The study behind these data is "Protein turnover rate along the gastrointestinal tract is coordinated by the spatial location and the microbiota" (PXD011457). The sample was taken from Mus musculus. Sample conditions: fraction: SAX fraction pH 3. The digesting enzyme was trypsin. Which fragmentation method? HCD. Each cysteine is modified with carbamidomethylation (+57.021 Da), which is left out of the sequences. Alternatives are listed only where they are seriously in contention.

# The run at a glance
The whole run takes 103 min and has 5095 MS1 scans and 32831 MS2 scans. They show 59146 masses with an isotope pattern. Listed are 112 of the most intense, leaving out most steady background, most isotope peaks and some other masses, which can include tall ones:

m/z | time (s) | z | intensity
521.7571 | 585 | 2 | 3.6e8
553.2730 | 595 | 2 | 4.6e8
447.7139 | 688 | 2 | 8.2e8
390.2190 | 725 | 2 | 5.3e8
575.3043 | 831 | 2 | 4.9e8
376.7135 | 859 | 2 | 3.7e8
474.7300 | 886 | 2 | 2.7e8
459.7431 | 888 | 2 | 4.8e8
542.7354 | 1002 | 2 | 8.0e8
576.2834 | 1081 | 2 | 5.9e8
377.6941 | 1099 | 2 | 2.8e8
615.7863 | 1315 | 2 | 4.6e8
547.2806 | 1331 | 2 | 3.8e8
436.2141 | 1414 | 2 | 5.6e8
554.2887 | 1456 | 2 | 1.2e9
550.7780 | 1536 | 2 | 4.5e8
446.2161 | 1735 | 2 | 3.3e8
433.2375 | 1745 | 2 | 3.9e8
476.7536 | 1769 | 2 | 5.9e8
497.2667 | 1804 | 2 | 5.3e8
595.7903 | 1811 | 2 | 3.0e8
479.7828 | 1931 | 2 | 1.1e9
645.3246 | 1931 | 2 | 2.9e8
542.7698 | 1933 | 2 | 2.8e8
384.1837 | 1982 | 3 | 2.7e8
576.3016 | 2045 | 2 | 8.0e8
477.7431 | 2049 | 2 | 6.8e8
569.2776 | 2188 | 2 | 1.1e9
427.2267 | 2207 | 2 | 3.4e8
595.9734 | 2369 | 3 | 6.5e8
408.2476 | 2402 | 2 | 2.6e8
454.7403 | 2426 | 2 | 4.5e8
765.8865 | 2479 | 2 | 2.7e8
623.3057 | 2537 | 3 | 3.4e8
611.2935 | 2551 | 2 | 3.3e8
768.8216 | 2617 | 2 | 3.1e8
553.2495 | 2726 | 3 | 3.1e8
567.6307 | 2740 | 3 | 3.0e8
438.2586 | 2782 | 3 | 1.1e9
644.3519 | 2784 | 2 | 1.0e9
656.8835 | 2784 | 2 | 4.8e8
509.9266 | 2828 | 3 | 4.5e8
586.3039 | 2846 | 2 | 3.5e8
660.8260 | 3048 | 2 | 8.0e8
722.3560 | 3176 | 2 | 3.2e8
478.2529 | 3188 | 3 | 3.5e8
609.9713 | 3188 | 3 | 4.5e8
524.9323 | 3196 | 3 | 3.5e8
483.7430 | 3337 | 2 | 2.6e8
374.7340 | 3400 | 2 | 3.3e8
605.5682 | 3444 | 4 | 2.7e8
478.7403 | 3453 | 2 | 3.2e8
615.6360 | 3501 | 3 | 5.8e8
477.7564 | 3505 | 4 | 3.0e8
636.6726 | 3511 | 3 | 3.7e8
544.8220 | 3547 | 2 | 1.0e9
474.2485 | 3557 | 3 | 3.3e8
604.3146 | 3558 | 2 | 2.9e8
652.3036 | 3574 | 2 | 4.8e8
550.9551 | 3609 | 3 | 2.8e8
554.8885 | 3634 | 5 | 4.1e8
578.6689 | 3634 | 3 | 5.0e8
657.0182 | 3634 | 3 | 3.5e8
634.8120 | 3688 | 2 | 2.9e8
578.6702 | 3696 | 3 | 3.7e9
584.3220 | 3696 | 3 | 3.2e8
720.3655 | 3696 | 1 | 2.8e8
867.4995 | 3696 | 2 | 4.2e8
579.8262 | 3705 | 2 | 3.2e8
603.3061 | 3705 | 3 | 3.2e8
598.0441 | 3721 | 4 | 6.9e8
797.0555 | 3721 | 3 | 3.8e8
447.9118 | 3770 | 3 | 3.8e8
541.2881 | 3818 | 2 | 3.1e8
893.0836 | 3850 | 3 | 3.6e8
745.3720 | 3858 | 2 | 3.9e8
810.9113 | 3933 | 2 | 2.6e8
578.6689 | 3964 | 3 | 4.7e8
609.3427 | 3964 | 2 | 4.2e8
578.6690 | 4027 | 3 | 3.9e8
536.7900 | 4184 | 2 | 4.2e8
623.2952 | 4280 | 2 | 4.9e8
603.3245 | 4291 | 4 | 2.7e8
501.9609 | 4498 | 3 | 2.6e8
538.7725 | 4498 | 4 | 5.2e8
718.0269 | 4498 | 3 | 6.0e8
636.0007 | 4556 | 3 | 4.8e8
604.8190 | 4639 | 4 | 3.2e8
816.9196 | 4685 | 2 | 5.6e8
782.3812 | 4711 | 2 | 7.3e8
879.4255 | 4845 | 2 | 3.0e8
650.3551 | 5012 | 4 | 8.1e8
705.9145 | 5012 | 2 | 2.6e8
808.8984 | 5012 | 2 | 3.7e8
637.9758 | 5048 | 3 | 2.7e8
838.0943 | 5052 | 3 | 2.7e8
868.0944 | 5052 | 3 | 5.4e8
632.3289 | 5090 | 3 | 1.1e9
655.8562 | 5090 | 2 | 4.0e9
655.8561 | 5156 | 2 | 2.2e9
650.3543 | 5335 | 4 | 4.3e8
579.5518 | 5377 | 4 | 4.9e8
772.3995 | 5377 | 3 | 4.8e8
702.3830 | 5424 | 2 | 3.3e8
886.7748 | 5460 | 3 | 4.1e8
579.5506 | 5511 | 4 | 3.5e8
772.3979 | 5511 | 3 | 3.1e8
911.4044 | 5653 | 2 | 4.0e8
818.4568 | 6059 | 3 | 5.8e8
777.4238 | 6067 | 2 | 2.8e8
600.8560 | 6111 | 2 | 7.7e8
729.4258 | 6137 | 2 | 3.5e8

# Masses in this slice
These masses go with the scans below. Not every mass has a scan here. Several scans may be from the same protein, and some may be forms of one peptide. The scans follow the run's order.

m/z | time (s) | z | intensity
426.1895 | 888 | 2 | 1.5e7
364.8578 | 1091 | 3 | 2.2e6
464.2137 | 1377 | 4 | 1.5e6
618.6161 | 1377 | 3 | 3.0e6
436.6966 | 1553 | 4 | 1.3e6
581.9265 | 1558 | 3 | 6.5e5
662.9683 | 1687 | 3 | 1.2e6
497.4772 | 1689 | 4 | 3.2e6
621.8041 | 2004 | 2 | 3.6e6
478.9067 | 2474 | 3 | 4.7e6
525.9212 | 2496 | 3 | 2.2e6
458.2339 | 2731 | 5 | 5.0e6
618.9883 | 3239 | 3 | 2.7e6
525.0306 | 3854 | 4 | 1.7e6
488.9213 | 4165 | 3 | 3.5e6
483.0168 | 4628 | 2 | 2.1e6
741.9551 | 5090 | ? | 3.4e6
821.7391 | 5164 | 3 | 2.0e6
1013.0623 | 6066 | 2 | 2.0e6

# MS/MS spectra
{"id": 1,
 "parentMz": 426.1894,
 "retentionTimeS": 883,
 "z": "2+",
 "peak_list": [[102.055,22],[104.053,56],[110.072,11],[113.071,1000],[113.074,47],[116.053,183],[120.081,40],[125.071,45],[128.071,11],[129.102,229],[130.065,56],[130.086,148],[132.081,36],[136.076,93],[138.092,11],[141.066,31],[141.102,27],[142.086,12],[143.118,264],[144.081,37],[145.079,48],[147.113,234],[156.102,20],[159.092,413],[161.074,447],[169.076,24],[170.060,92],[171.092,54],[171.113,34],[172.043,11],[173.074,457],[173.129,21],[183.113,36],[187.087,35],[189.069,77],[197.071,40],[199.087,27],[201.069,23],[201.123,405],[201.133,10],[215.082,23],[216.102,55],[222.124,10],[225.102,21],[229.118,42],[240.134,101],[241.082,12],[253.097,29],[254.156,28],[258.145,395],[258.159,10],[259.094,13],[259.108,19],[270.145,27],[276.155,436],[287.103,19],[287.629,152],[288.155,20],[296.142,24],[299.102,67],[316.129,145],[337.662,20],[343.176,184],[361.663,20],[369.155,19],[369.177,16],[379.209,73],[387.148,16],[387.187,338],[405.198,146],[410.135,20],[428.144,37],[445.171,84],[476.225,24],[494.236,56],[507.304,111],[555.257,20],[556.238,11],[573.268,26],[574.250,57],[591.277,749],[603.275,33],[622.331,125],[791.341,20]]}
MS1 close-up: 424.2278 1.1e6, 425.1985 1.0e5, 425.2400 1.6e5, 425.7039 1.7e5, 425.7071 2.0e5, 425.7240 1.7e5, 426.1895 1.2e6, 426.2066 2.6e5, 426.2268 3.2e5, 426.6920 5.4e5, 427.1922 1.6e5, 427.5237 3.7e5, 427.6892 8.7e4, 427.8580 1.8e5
Likeliest peptide: no reliable match

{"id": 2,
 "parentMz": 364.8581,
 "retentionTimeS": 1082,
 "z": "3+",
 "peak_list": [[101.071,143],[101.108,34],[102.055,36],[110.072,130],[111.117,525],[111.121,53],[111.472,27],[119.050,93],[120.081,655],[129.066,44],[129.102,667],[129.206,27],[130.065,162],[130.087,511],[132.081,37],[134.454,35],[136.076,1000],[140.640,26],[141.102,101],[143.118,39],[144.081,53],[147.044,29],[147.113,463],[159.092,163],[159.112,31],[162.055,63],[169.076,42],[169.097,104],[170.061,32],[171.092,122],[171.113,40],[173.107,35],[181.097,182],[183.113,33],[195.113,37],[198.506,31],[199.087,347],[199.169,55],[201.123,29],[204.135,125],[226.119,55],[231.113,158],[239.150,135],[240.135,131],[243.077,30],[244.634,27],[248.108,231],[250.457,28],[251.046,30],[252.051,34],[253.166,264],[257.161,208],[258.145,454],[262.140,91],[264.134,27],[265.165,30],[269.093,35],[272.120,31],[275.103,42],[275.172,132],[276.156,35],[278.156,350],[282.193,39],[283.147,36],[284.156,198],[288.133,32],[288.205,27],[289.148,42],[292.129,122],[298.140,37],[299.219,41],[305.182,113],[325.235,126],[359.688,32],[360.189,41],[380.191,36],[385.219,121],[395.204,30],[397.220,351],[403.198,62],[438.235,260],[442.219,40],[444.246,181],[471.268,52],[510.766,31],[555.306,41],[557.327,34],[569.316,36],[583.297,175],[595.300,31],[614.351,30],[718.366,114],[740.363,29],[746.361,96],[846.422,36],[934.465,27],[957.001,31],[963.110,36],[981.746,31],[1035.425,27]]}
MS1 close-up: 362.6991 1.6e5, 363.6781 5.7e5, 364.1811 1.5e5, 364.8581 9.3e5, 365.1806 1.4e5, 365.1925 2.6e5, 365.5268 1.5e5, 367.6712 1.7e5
Likeliest peptide: no peptide assigned

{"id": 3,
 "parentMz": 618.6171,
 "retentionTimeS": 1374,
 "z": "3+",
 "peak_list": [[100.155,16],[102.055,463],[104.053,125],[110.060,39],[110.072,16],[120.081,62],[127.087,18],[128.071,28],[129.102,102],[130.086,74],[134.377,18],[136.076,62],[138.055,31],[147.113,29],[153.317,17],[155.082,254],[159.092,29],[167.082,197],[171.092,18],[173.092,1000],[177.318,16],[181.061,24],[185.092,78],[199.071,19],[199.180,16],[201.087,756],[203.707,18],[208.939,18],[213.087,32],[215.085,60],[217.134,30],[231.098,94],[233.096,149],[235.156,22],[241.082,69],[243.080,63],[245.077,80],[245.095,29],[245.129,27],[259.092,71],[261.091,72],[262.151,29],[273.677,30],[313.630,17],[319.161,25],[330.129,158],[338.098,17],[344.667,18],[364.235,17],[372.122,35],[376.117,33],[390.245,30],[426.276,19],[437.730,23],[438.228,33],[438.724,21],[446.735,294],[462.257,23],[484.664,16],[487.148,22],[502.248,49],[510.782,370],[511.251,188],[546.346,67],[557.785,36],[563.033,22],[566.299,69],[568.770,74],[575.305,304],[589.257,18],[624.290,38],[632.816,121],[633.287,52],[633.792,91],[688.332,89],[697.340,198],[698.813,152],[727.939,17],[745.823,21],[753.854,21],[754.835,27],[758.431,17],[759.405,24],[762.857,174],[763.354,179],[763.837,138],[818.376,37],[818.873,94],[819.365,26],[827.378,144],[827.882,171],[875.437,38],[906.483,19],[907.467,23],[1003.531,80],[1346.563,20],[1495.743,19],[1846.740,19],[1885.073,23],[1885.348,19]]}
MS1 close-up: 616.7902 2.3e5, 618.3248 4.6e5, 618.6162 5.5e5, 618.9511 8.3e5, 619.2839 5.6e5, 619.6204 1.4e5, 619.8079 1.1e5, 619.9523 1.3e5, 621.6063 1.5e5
Likeliest peptide: AEEMEDEPFTERSRK
Match confidence: high
Also possible: nothing close
Annotated peaks: imm. E = 102.055 | imm. M = 104.053 | imm. F = 120.081 | y1-H2O = 129.102 | y1-NH3 = 130.086 | y1 = 147.113 | a2 = 173.092 | b2 = 201.087 | internal TE-H2O = 213.087 | internal PF-CO = 217.134 | internal TE = 231.098 | internal EM-CO = 233.096 | internal EE-H2O = 241.082 | internal EM-H2O = 243.080 | internal ED = 245.077 | internal PF = 245.129 | internal EE = 259.092 | internal EM = 261.091 | y4^2 = 273.677 | b3 = 330.129 | internal MED = 376.117 | y3 = 390.245 | y7^2 = 462.257 | y8^2 = 510.782 | y4 = 546.346 | y9-H2O^2 = 566.299 | y9^2 = 575.305 | y10^2 = 632.816 | y11-H2O^2 = 688.332 | y11^2 = 697.340 | y12-H2O^2 = 753.854 | y6-H2O = 758.431 | y6-NH3 = 759.405 | y12^2 = 762.857 | y12^2 13C = 763.354 | y13-H2O^2 = 818.376 | y13-NH3^2 = 818.873 | y13^2 = 827.378 | y13^2 13C = 827.882 | y7-NH3 = 906.483 | y8-NH3 = 1003.531

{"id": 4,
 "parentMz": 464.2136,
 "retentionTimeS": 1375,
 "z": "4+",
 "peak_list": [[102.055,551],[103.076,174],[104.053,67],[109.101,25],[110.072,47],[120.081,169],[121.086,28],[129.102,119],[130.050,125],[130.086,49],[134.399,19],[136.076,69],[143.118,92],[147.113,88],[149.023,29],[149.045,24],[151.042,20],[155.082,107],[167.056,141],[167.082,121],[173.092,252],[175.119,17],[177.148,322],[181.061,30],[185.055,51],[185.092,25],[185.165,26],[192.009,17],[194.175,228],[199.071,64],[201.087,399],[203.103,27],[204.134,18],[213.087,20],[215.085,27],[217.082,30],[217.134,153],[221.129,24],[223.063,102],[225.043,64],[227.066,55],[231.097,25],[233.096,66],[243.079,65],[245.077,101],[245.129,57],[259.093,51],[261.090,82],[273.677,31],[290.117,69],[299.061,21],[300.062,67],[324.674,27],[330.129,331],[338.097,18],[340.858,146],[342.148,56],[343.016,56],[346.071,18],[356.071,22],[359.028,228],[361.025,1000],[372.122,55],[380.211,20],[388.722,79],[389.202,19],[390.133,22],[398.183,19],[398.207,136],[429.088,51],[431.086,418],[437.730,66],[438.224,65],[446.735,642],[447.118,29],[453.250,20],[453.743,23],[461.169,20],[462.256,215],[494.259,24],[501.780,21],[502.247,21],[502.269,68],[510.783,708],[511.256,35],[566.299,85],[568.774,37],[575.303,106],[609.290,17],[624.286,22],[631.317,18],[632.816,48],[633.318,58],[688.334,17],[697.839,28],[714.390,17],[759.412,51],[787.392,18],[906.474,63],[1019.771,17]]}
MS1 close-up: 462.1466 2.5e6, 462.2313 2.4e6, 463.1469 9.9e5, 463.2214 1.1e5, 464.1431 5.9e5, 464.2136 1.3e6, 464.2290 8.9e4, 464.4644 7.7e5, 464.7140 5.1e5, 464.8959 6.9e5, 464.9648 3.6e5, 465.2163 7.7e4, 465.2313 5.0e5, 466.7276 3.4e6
The same neutral mass as scan 3, in a different charge state and at about the same time. The peaks in common include scan 3's b2, b3, y1, y4^2, y7^2, y8^2, y9^2 and y10^2.
Likeliest peptide: AEEMEDEPFTERSRK
Match confidence: high
Also possible: nothing close
Annotated peaks: imm. E = 102.055 | imm. M = 104.053 | imm. F = 120.081 | imm. F 13C = 121.086 | y1-H2O = 129.102 | y1-NH3 = 130.086 | y1 = 147.113 | a2 = 173.092 | b2 = 201.087 | y4^2 = 273.677 | b3 = 330.129 | y8^3 = 340.858 | internal EEM-H2O = 372.122 | y6-NH3^2 = 380.211 | y6^2 = 388.722 | internal EEM = 390.133 | y7-H2O^2 = 453.250 | y7-NH3^2 = 453.743 | b4 = 461.169 | y7^2 = 462.256 | y8-H2O^2 = 501.780 | y8-NH3^2 = 502.269 | y8^2 = 510.783 | y9-H2O^2 = 566.299 | y9^2 = 575.303 | internal PFTER = 631.317 | y10^2 = 632.816 | y10^2 13C = 633.318 | y11-H2O^2 = 688.334 | y6-NH3 = 759.412 | y7-NH3 = 906.474

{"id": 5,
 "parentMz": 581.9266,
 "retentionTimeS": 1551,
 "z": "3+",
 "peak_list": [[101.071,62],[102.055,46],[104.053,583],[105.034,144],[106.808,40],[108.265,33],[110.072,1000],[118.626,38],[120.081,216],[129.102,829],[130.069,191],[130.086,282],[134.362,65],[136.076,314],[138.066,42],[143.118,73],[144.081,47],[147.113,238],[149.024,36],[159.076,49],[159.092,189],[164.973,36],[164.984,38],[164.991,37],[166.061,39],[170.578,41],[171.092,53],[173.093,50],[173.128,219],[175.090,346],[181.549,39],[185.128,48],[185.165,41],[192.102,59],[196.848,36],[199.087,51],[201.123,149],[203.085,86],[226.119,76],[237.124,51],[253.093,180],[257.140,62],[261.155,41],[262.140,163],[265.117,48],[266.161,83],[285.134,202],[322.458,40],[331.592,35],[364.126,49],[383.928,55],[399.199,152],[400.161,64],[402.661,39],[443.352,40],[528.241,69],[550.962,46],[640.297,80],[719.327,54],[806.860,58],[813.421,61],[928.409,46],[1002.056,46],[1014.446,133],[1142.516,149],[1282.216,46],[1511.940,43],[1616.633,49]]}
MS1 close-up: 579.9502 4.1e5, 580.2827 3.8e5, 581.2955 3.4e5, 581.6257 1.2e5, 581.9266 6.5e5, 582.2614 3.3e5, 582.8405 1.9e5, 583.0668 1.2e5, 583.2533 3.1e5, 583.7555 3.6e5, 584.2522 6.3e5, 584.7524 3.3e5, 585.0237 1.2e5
Likeliest peptide: MADFHKEELDEHDK
Match confidence: high
Also possible: nothing close
Annotated peaks: imm. E = 102.055 | imm. M = 104.053 | imm. H = 110.072 | imm. F = 120.081 | y1-H2O = 129.102 | y1-NH3 = 130.086 | y1 = 147.113 | a2 = 175.090 | b2 = 203.085 | internal HD = 253.093 | internal FH-CO = 257.140 | y2 = 262.140 | internal HK = 266.161 | internal FH = 285.134 | y3 = 399.199 | internal DFH = 400.161 | y4 = 528.241 | y10^2 = 640.297 | y13^2 = 806.860 | y8 = 1014.446

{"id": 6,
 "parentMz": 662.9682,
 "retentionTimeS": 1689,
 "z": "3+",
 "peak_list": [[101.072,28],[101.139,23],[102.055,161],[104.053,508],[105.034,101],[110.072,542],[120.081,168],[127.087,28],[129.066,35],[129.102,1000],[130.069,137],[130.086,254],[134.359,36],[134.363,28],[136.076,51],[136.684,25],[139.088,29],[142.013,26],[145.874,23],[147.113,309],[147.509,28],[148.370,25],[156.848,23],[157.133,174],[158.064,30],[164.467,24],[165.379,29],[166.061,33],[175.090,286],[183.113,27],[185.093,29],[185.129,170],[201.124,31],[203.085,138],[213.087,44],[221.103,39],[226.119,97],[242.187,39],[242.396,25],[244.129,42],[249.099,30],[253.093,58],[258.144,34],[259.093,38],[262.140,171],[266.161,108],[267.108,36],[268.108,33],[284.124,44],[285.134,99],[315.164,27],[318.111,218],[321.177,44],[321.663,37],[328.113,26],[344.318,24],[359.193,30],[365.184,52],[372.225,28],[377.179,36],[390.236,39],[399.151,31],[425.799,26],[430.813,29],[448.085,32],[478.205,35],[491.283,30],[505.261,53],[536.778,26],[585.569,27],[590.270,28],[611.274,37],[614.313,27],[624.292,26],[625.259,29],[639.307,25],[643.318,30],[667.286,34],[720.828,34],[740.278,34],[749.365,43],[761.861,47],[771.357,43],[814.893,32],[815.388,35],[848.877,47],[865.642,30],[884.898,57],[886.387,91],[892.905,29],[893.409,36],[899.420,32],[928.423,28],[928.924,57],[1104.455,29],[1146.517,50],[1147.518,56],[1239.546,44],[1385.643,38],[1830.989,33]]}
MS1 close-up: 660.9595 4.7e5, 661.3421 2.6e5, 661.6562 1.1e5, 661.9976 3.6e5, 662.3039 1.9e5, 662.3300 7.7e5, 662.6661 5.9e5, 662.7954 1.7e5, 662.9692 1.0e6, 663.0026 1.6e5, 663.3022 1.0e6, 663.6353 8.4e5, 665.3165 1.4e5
Compared with scan 5, the neutral mass is about 243.12 Da heavier. The peaks in common include scan 5's b2, y1 and y2. Moved by the same mass, divided by the ion's charge: that scan's y4 to 771.357 (y6 here), y10^2 to 761.861 (y12^2 here), y13^2 to 928.423 (y15^2 here).
Likeliest peptide: MADFHKEELDEHDKDK
Match confidence: high
Also possible: nothing close
Annotated peaks: imm. E = 102.055 | imm. M = 104.053 | imm. H = 110.072 | imm. F = 120.081 | y1-H2O = 129.102 | y1-NH3 = 130.086 | y1 = 147.113 | a2 = 175.090 | b2 = 203.085 | y2-H2O = 244.129 | internal EH-H2O = 249.099 | internal HD = 253.093 | internal KE = 258.144 | internal EE = 259.093 | y2 = 262.140 | internal HK = 266.161 | internal EH = 267.108 | internal FH = 285.134 | b3 = 318.111 | y5^2 = 321.663 | y3-H2O = 372.225 | y6-H2O^2 = 377.179 | y3 = 390.236 | y4 = 505.261 | y12^2 = 761.861 | y6 = 771.357 | y7 = 886.387 | y14^2 = 892.905 | y14^2 13C = 893.409 | y15^2 = 928.423 | y15^2 13C = 928.924 | y10-H2O = 1239.546 | y11 = 1385.643

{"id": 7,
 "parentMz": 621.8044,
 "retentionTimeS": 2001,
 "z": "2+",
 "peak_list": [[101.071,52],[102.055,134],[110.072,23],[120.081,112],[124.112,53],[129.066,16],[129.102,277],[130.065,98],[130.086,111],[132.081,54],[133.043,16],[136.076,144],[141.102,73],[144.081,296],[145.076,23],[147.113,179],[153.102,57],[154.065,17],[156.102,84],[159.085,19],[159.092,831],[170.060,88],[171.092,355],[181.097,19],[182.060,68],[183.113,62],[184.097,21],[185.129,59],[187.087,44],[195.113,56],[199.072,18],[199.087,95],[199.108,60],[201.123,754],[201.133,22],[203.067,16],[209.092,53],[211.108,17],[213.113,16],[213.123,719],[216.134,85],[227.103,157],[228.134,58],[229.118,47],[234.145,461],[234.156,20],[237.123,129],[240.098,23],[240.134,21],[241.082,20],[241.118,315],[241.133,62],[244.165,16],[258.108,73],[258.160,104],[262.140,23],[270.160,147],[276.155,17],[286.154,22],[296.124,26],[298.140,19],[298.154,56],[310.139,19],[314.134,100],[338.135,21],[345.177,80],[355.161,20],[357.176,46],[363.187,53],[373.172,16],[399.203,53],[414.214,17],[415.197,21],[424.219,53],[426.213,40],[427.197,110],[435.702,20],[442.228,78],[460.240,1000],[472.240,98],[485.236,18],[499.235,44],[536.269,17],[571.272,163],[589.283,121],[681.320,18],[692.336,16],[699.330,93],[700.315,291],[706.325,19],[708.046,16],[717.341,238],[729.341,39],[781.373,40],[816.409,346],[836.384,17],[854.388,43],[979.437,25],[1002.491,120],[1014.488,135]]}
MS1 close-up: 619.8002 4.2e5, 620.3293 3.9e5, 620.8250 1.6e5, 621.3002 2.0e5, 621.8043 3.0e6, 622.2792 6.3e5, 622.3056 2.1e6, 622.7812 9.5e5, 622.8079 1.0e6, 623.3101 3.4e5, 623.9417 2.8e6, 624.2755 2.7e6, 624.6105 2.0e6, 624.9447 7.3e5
Likeliest peptide: unassigned

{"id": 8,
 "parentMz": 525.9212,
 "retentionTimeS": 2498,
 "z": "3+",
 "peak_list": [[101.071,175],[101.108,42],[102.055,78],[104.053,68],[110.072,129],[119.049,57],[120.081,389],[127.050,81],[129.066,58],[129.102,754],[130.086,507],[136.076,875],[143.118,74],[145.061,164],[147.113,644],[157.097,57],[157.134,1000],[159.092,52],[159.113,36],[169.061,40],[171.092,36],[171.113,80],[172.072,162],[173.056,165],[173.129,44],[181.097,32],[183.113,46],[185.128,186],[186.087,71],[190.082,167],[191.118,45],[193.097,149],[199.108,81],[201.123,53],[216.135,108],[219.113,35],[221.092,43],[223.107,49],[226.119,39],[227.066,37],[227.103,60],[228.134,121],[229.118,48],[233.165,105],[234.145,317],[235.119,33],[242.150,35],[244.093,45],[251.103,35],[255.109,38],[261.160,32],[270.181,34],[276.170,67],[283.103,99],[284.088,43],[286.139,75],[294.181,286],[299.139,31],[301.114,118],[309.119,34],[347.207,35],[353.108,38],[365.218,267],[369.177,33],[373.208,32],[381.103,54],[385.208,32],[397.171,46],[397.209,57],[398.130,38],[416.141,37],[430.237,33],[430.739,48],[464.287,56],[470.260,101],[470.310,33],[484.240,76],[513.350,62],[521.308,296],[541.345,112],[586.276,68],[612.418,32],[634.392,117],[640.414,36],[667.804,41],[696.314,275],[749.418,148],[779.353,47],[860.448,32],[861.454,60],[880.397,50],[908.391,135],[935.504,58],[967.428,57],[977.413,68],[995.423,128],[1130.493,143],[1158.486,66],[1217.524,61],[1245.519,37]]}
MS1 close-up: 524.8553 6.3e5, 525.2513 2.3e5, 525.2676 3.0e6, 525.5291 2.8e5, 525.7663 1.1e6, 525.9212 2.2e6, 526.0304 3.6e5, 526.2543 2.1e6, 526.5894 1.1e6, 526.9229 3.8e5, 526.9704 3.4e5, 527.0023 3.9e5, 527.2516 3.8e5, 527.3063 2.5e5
Likeliest peptide: ALGYMERAAESYSK
Match confidence: high
Also possible: nothing close
Annotated peaks: imm. K = 101.108 | imm. E = 102.055 | imm. M = 104.053 | y1-H2O = 129.102 | y1-NH3 = 130.086 | imm. Y = 136.076 | y1 = 147.113 | a2 = 157.134 | b2 = 185.128 | y3^2 = 199.108 | y2-H2O = 216.135 | y2 = 234.145 | b3 = 242.150 | y7-H2O^2 = 369.177 | y3 = 397.209 | y4 = 484.240 | y10^2 = 586.276 | y11^2 = 667.804 | y12^2 = 696.314

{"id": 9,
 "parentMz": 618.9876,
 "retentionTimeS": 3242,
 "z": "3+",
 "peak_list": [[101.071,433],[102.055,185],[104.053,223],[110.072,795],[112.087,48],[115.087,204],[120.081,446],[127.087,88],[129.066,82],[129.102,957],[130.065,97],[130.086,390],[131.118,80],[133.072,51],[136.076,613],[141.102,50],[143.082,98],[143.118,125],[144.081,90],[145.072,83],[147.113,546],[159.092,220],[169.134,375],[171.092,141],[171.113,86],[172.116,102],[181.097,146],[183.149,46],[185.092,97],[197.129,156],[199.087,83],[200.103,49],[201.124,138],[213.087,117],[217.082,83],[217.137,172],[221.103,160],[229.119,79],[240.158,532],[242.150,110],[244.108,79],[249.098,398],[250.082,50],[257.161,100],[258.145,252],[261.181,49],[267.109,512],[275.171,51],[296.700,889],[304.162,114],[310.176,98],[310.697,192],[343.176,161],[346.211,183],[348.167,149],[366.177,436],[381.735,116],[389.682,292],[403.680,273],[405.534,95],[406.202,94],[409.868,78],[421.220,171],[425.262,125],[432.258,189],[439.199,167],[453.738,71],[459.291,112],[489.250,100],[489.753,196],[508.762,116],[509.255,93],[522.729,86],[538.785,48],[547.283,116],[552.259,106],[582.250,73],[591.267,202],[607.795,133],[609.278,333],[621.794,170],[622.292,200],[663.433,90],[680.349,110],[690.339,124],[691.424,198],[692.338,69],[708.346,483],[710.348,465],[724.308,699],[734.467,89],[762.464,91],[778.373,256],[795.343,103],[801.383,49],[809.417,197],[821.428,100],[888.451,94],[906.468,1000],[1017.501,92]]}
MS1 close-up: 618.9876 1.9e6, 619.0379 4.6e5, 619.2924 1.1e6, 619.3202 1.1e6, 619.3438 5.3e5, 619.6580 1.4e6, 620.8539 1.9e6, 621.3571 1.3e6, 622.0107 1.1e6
Likeliest peptide: EHVWGVLQPVYDREK
Match confidence: high
Also possible: nothing close
Annotated peaks: imm. Q = 101.071 | a1 = 102.055 | imm. H = 110.072 | imm. R-NH3 = 112.087 | y1-H2O = 129.102 | y1-NH3 = 130.086 | imm. Y = 136.076 | y1 = 147.113 | imm. W = 159.092 | internal PV-CO = 169.134 | internal PV = 197.129 | internal LQ = 242.150 | internal WG = 244.108 | b2-H2O = 249.098 | y2-H2O = 258.145 | b2 = 267.109 | internal VWG = 343.176 | b3-H2O = 348.167 | b3 = 366.177 | y3 = 432.258 | y7^2 = 453.738 | y8-H2O^2 = 508.762 | y8-NH3^2 = 509.255 | y4 = 547.283 | b4 = 552.259 | b5-H2O = 591.267 | b5 = 609.278 | a6 = 680.349 | b6-H2O = 690.339 | y5-H2O = 692.338 | b6 = 708.346 | y5 = 710.348 | y6 = 809.417 | b7 = 821.428 | y7-H2O = 888.451 | y7 = 906.468 | y8-NH3 = 1017.501

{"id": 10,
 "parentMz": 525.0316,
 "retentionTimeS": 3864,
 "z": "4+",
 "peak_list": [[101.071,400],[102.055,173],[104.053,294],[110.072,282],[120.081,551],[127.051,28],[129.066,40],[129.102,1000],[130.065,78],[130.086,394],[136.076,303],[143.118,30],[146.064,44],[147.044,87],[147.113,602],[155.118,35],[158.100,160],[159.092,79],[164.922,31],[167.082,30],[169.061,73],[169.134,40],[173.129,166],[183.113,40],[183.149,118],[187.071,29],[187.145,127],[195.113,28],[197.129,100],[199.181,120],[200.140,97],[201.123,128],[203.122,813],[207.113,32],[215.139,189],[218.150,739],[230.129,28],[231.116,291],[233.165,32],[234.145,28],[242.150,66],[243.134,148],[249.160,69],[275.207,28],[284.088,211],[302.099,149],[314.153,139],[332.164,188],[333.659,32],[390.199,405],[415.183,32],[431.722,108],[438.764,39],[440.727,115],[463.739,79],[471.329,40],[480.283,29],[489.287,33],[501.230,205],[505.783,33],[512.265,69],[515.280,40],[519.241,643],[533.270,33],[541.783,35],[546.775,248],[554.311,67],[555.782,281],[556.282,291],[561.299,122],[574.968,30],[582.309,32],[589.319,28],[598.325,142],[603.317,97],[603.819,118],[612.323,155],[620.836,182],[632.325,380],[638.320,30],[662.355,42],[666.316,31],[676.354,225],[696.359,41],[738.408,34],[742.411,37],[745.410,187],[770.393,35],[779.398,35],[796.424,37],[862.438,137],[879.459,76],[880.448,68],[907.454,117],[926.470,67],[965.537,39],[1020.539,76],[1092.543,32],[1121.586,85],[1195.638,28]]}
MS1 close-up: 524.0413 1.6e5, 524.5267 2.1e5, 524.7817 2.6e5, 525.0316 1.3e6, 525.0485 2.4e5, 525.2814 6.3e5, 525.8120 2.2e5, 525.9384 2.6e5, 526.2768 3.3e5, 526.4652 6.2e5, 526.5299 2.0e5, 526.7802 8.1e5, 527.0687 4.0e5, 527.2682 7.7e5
Likeliest peptide: MVTLHRMGPSLQLIEGDAK at M+1
Match confidence: high
Also possible: nothing close
Annotated peaks: imm. Q = 101.071 | imm. E = 102.055 | imm. M = 104.053 | imm. H = 110.072 | y1-H2O = 129.102 | y1-NH3 = 130.086 | y1 = 147.113 | internal EG-H2O = 169.061 | internal EG = 187.071 | internal TL-CO = 187.145 | internal TL-H2O = 197.129 | y2-H2O = 200.140 | y2-NH3 = 201.123 | a2 = 203.122 | internal TL = 215.139 | y2 = 218.150 | b2 = 231.116 | internal LQ = 242.150 | internal IE = 243.134 | internal EGD-H2O = 284.088 | internal EGD = 302.099 | b3-H2O = 314.153 | b3 = 332.164 | y4 = 390.199 | internal IEGD = 415.183 | b8^2 = 463.739 | y5-H2O = 501.230 | b9^2 = 512.265 | y5 = 519.241 | b10-H2O^2 = 546.775 | a5 = 554.311 | b10^2 = 555.782 | b10^2 13C = 556.282 | b5 = 582.309 | b11-H2O^2 = 603.317 | b11-H2O^2 13C = 603.819 | b11^2 = 612.323 | y6 = 632.325 | b12^2 = 676.354 | b6 = 738.408 | y7 = 745.410 | b8 = 926.470 | b10-H2O = 1092.543

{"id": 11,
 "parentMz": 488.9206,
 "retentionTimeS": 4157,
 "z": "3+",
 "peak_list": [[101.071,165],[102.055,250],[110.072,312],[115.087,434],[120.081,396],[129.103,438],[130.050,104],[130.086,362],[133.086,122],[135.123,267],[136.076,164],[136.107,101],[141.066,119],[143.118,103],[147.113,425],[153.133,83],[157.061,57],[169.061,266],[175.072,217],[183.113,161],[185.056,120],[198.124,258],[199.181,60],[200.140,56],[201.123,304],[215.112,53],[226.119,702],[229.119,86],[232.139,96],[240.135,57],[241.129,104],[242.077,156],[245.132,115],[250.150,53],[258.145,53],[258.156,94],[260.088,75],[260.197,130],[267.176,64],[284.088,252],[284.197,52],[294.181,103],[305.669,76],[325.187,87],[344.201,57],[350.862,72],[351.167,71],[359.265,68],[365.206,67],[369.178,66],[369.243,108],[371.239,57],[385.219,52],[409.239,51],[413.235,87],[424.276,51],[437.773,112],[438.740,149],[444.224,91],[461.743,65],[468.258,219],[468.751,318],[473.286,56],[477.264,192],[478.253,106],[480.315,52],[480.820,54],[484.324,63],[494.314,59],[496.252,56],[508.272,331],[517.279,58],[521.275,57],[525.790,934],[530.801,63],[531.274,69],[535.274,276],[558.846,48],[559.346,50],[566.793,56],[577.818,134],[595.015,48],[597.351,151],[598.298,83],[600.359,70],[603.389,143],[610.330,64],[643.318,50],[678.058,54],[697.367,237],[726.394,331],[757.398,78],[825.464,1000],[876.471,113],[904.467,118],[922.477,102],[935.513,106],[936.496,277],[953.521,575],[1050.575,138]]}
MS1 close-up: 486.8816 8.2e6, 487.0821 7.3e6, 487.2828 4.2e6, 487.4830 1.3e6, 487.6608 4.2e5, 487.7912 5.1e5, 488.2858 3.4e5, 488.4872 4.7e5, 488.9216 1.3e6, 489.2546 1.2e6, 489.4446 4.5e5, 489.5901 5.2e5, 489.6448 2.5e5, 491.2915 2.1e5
Likeliest peptide: EGDLPQVERFFK
Match confidence: high
Also possible: nothing close
Annotated peaks: imm. Q = 101.071 | a1 = 102.055 | imm. F = 120.081 | y1-H2O = 129.103 | y1-NH3 = 130.086 | y1 = 147.113 | b2-H2O = 169.061 | internal PQ-CO = 198.124 | internal DL-CO = 201.123 | internal PQ = 226.119 | internal DL = 229.119 | b3-H2O = 284.088 | y2 = 294.181 | internal PQV = 325.187 | internal VER = 385.219 | y6^2 = 413.235 | y7-H2O^2 = 468.258 | y7-NH3^2 = 468.751 | y7^2 = 477.264 | y8-NH3^2 = 517.279 | y8^2 = 525.790 | y4 = 597.351 | internal PQVER = 610.330 | y5 = 726.394 | internal PQVERF = 757.398 | y6 = 825.464 | y7-H2O = 935.513 | y7-NH3 = 936.496 | y7 = 953.521 | y8 = 1050.575

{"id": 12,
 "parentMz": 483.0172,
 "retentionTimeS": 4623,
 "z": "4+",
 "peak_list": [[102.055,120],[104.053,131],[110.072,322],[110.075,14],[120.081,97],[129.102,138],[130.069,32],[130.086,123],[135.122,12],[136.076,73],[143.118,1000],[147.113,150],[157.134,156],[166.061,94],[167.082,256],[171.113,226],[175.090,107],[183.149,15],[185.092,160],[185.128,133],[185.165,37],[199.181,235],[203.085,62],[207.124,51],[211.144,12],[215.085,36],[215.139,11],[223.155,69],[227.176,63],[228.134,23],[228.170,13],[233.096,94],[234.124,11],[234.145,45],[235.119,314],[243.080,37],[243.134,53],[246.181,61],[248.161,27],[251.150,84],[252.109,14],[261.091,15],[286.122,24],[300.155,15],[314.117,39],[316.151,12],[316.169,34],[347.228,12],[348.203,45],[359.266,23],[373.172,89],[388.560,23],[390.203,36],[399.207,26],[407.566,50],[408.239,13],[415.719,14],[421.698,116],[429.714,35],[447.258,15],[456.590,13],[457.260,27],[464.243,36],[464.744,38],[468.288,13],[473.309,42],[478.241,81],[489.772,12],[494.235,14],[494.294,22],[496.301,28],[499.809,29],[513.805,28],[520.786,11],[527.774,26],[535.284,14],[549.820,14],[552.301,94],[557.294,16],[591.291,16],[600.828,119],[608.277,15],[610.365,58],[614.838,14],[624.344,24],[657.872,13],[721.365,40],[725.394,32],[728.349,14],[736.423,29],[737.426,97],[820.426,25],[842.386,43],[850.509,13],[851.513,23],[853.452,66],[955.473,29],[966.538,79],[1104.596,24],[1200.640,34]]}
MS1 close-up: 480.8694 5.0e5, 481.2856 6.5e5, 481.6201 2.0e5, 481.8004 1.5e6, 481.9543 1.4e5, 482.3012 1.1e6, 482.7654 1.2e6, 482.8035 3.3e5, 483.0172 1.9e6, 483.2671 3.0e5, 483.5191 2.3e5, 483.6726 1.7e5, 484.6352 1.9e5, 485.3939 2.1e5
Likeliest peptide: GLEMALLPHLQDHNLVK at M+1
Match confidence: high
Also possible: nothing close
Annotated peaks: imm. E = 102.055 | imm. M = 104.053 | imm. H = 110.072 | y1-H2O = 129.102 | y1-NH3 = 130.086 | a2 = 143.118 | y1 = 147.113 | b2 = 171.113 | y2-H2O = 228.170 | y2 = 246.181 | b3 = 300.155 | internal MAL = 316.169 | internal LPH = 348.203 | y3 = 359.266 | y4 = 473.309 | internal HLQD = 494.235 | y9^2 = 552.301 | internal PHLQD = 591.291 | y10^2 = 600.828 | y5 = 610.365 | y16^3 = 624.344 | y6 = 725.394 | internal PHLQDH = 728.349 | y7 = 853.452 | y8 = 966.538 | y10 = 1200.640

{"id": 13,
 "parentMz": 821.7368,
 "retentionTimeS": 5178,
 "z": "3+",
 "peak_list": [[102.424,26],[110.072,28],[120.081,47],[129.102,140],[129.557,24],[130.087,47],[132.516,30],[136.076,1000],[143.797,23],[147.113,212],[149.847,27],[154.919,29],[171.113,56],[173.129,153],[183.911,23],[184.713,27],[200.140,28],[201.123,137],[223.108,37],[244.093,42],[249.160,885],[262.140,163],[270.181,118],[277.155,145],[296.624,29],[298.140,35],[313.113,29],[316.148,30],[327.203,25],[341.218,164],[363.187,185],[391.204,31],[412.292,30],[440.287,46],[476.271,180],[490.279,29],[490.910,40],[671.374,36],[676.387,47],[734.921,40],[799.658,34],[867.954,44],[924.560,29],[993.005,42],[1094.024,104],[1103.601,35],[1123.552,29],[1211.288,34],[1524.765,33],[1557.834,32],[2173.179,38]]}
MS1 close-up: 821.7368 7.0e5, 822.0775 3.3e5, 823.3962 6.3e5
Likeliest peptide: YLSDSYSPRSLAGFQDSILTDK
Match confidence: fairly high
Also possible: nothing close
Annotated peaks: imm. F = 120.081 | y1-H2O = 129.102 | y1-NH3 = 130.087 | imm. Y = 136.076 | y1 = 147.113 | internal LS-CO = 173.129 | internal LS = 201.123 | internal QD = 244.093 | a2 = 249.160 | y2 = 262.140 | b2 = 277.155 | internal LSD-H2O = 298.140 | internal LSD = 316.148 | y3 = 363.187 | y4 = 476.271 | y6 = 676.387 | y16^2 = 867.954 | y18^2 = 993.005 | y20^2 = 1094.024 | y10 = 1123.552

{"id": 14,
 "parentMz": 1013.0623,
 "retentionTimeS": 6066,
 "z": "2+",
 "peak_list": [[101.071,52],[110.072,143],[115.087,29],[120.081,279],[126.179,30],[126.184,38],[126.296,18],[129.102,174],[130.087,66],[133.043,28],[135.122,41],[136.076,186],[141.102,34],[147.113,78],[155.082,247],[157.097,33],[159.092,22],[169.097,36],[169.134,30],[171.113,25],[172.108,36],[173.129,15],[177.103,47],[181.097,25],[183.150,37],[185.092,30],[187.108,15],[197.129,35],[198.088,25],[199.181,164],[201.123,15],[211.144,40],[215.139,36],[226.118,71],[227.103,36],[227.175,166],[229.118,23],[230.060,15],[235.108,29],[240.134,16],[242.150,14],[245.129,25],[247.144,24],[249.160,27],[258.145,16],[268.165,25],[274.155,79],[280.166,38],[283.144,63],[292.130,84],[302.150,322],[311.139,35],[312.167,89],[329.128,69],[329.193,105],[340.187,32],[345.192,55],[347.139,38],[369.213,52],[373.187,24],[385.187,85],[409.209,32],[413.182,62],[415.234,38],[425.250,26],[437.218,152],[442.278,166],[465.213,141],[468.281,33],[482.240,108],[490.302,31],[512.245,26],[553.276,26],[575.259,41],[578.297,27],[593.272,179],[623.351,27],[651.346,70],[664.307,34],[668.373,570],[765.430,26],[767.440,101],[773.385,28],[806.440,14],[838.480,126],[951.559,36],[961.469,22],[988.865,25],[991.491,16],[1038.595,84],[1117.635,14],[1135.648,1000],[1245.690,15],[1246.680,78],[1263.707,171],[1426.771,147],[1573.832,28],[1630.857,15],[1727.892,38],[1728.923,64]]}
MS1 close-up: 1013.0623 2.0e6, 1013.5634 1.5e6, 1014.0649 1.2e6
Likeliest peptide: LLAPGFYQPSLAVPELPRG
Match confidence: high
Also possible: nothing close
Annotated peaks: imm. Q = 101.071 | imm. F = 120.081 | imm. Y = 136.076 | internal AP-CO = 141.102 | internal PG = 155.082 | internal PS-CO = 157.097 | internal AP = 169.097 | internal VP-CO = 169.134 | internal AV = 171.113 | internal SL-CO = 173.129 | internal LP-CO = 183.150 | internal PS = 185.092 | internal VP = 197.129 | a2 = 199.181 | internal SL = 201.123 | internal LP = 211.144 | internal QP = 226.118 | internal PE = 227.103 | b2 = 227.175 | internal AVP = 268.165 | internal FY-CO = 283.144 | internal YQ = 292.130 | internal PGF = 302.150 | internal FY = 311.139 | y3-NH3 = 312.167 | y3 = 329.193 | internal PEL = 340.187 | internal PSLA = 369.213 | internal APGF = 373.187 | y4-NH3 = 425.250 | y4 = 442.278 | internal PGFY = 465.213 | internal PSLAV = 468.281 | internal PGFYQ = 593.272 | y12-H2O^2 = 623.351 | y6-NH3 = 651.346 | y6 = 668.373 | y7 = 767.440 | y8 = 838.480 | y9 = 951.559 | y10 = 1038.595 | y11-H2O = 1117.635 | y11 = 1135.648 | y12-H2O = 1245.690 | y12-NH3 = 1246.680 | y12 = 1263.707 | y13 = 1426.771 | y14 = 1573.832 | y15 = 1630.857

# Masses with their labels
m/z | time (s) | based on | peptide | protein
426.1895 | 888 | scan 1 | unlabelled | -
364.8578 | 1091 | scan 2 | unlabelled | -
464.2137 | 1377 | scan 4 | AEEMEDEPFTERSRK | Thrap3
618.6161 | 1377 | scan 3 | AEEMEDEPFTERSRK | Thrap3
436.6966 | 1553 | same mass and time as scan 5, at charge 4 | MADFHKEELDEHDK | Thrap3
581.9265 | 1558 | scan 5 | MADFHKEELDEHDK | Thrap3
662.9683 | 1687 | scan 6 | MADFHKEELDEHDKDK | Thrap3
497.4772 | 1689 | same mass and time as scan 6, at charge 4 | MADFHKEELDEHDKDK | Thrap3
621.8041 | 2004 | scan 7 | unlabelled | -
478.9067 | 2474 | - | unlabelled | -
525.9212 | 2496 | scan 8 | ALGYMERAAESYSK | Gtf3c3
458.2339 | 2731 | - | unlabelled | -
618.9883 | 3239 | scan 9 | EHVWGVLQPVYDREK | Nudt8
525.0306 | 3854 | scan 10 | MVTLHRMGPSLQLIEGDAK at M+1 | Cog4
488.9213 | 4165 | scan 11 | EGDLPQVERFFK | Cog4
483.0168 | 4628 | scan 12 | GLEMALLPHLQDHNLVK at M+1 | Cog7
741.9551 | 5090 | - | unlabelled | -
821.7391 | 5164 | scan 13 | YLSDSYSPRSLAGFQDSILTDK | Cog7
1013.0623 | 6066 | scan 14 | LLAPGFYQPSLAVPELPRG | Nudt8

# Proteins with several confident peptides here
- Scans 3, 4, 5 and 6: 3 peptides of Thyroid hormone receptor-associated protein 3 (Thrap3, Q569Z6). These scans cover residues 419-434 and 482-496 of its 951 residues.
- Scans 9 and 14: 2 peptides of Mitochondrial coenzyme A diphosphatase NUDT8 (Nudt8, Q9CR24). These scans cover residues 97-111 and 192-210 of its 210 residues.
- Scans 10 and 11: 2 peptides of Conserved oligomeric Golgi complex subunit 4 (Cog4, Q8R1U1). These scans cover residues 74-92 and 209-220 of its 785 residues.
- Scans 12 and 13: 2 peptides of Conserved oligomeric Golgi complex subunit 7 (Cog7, Q3UM29). These scans cover residues 327-343 and 500-521 of its 770 residues.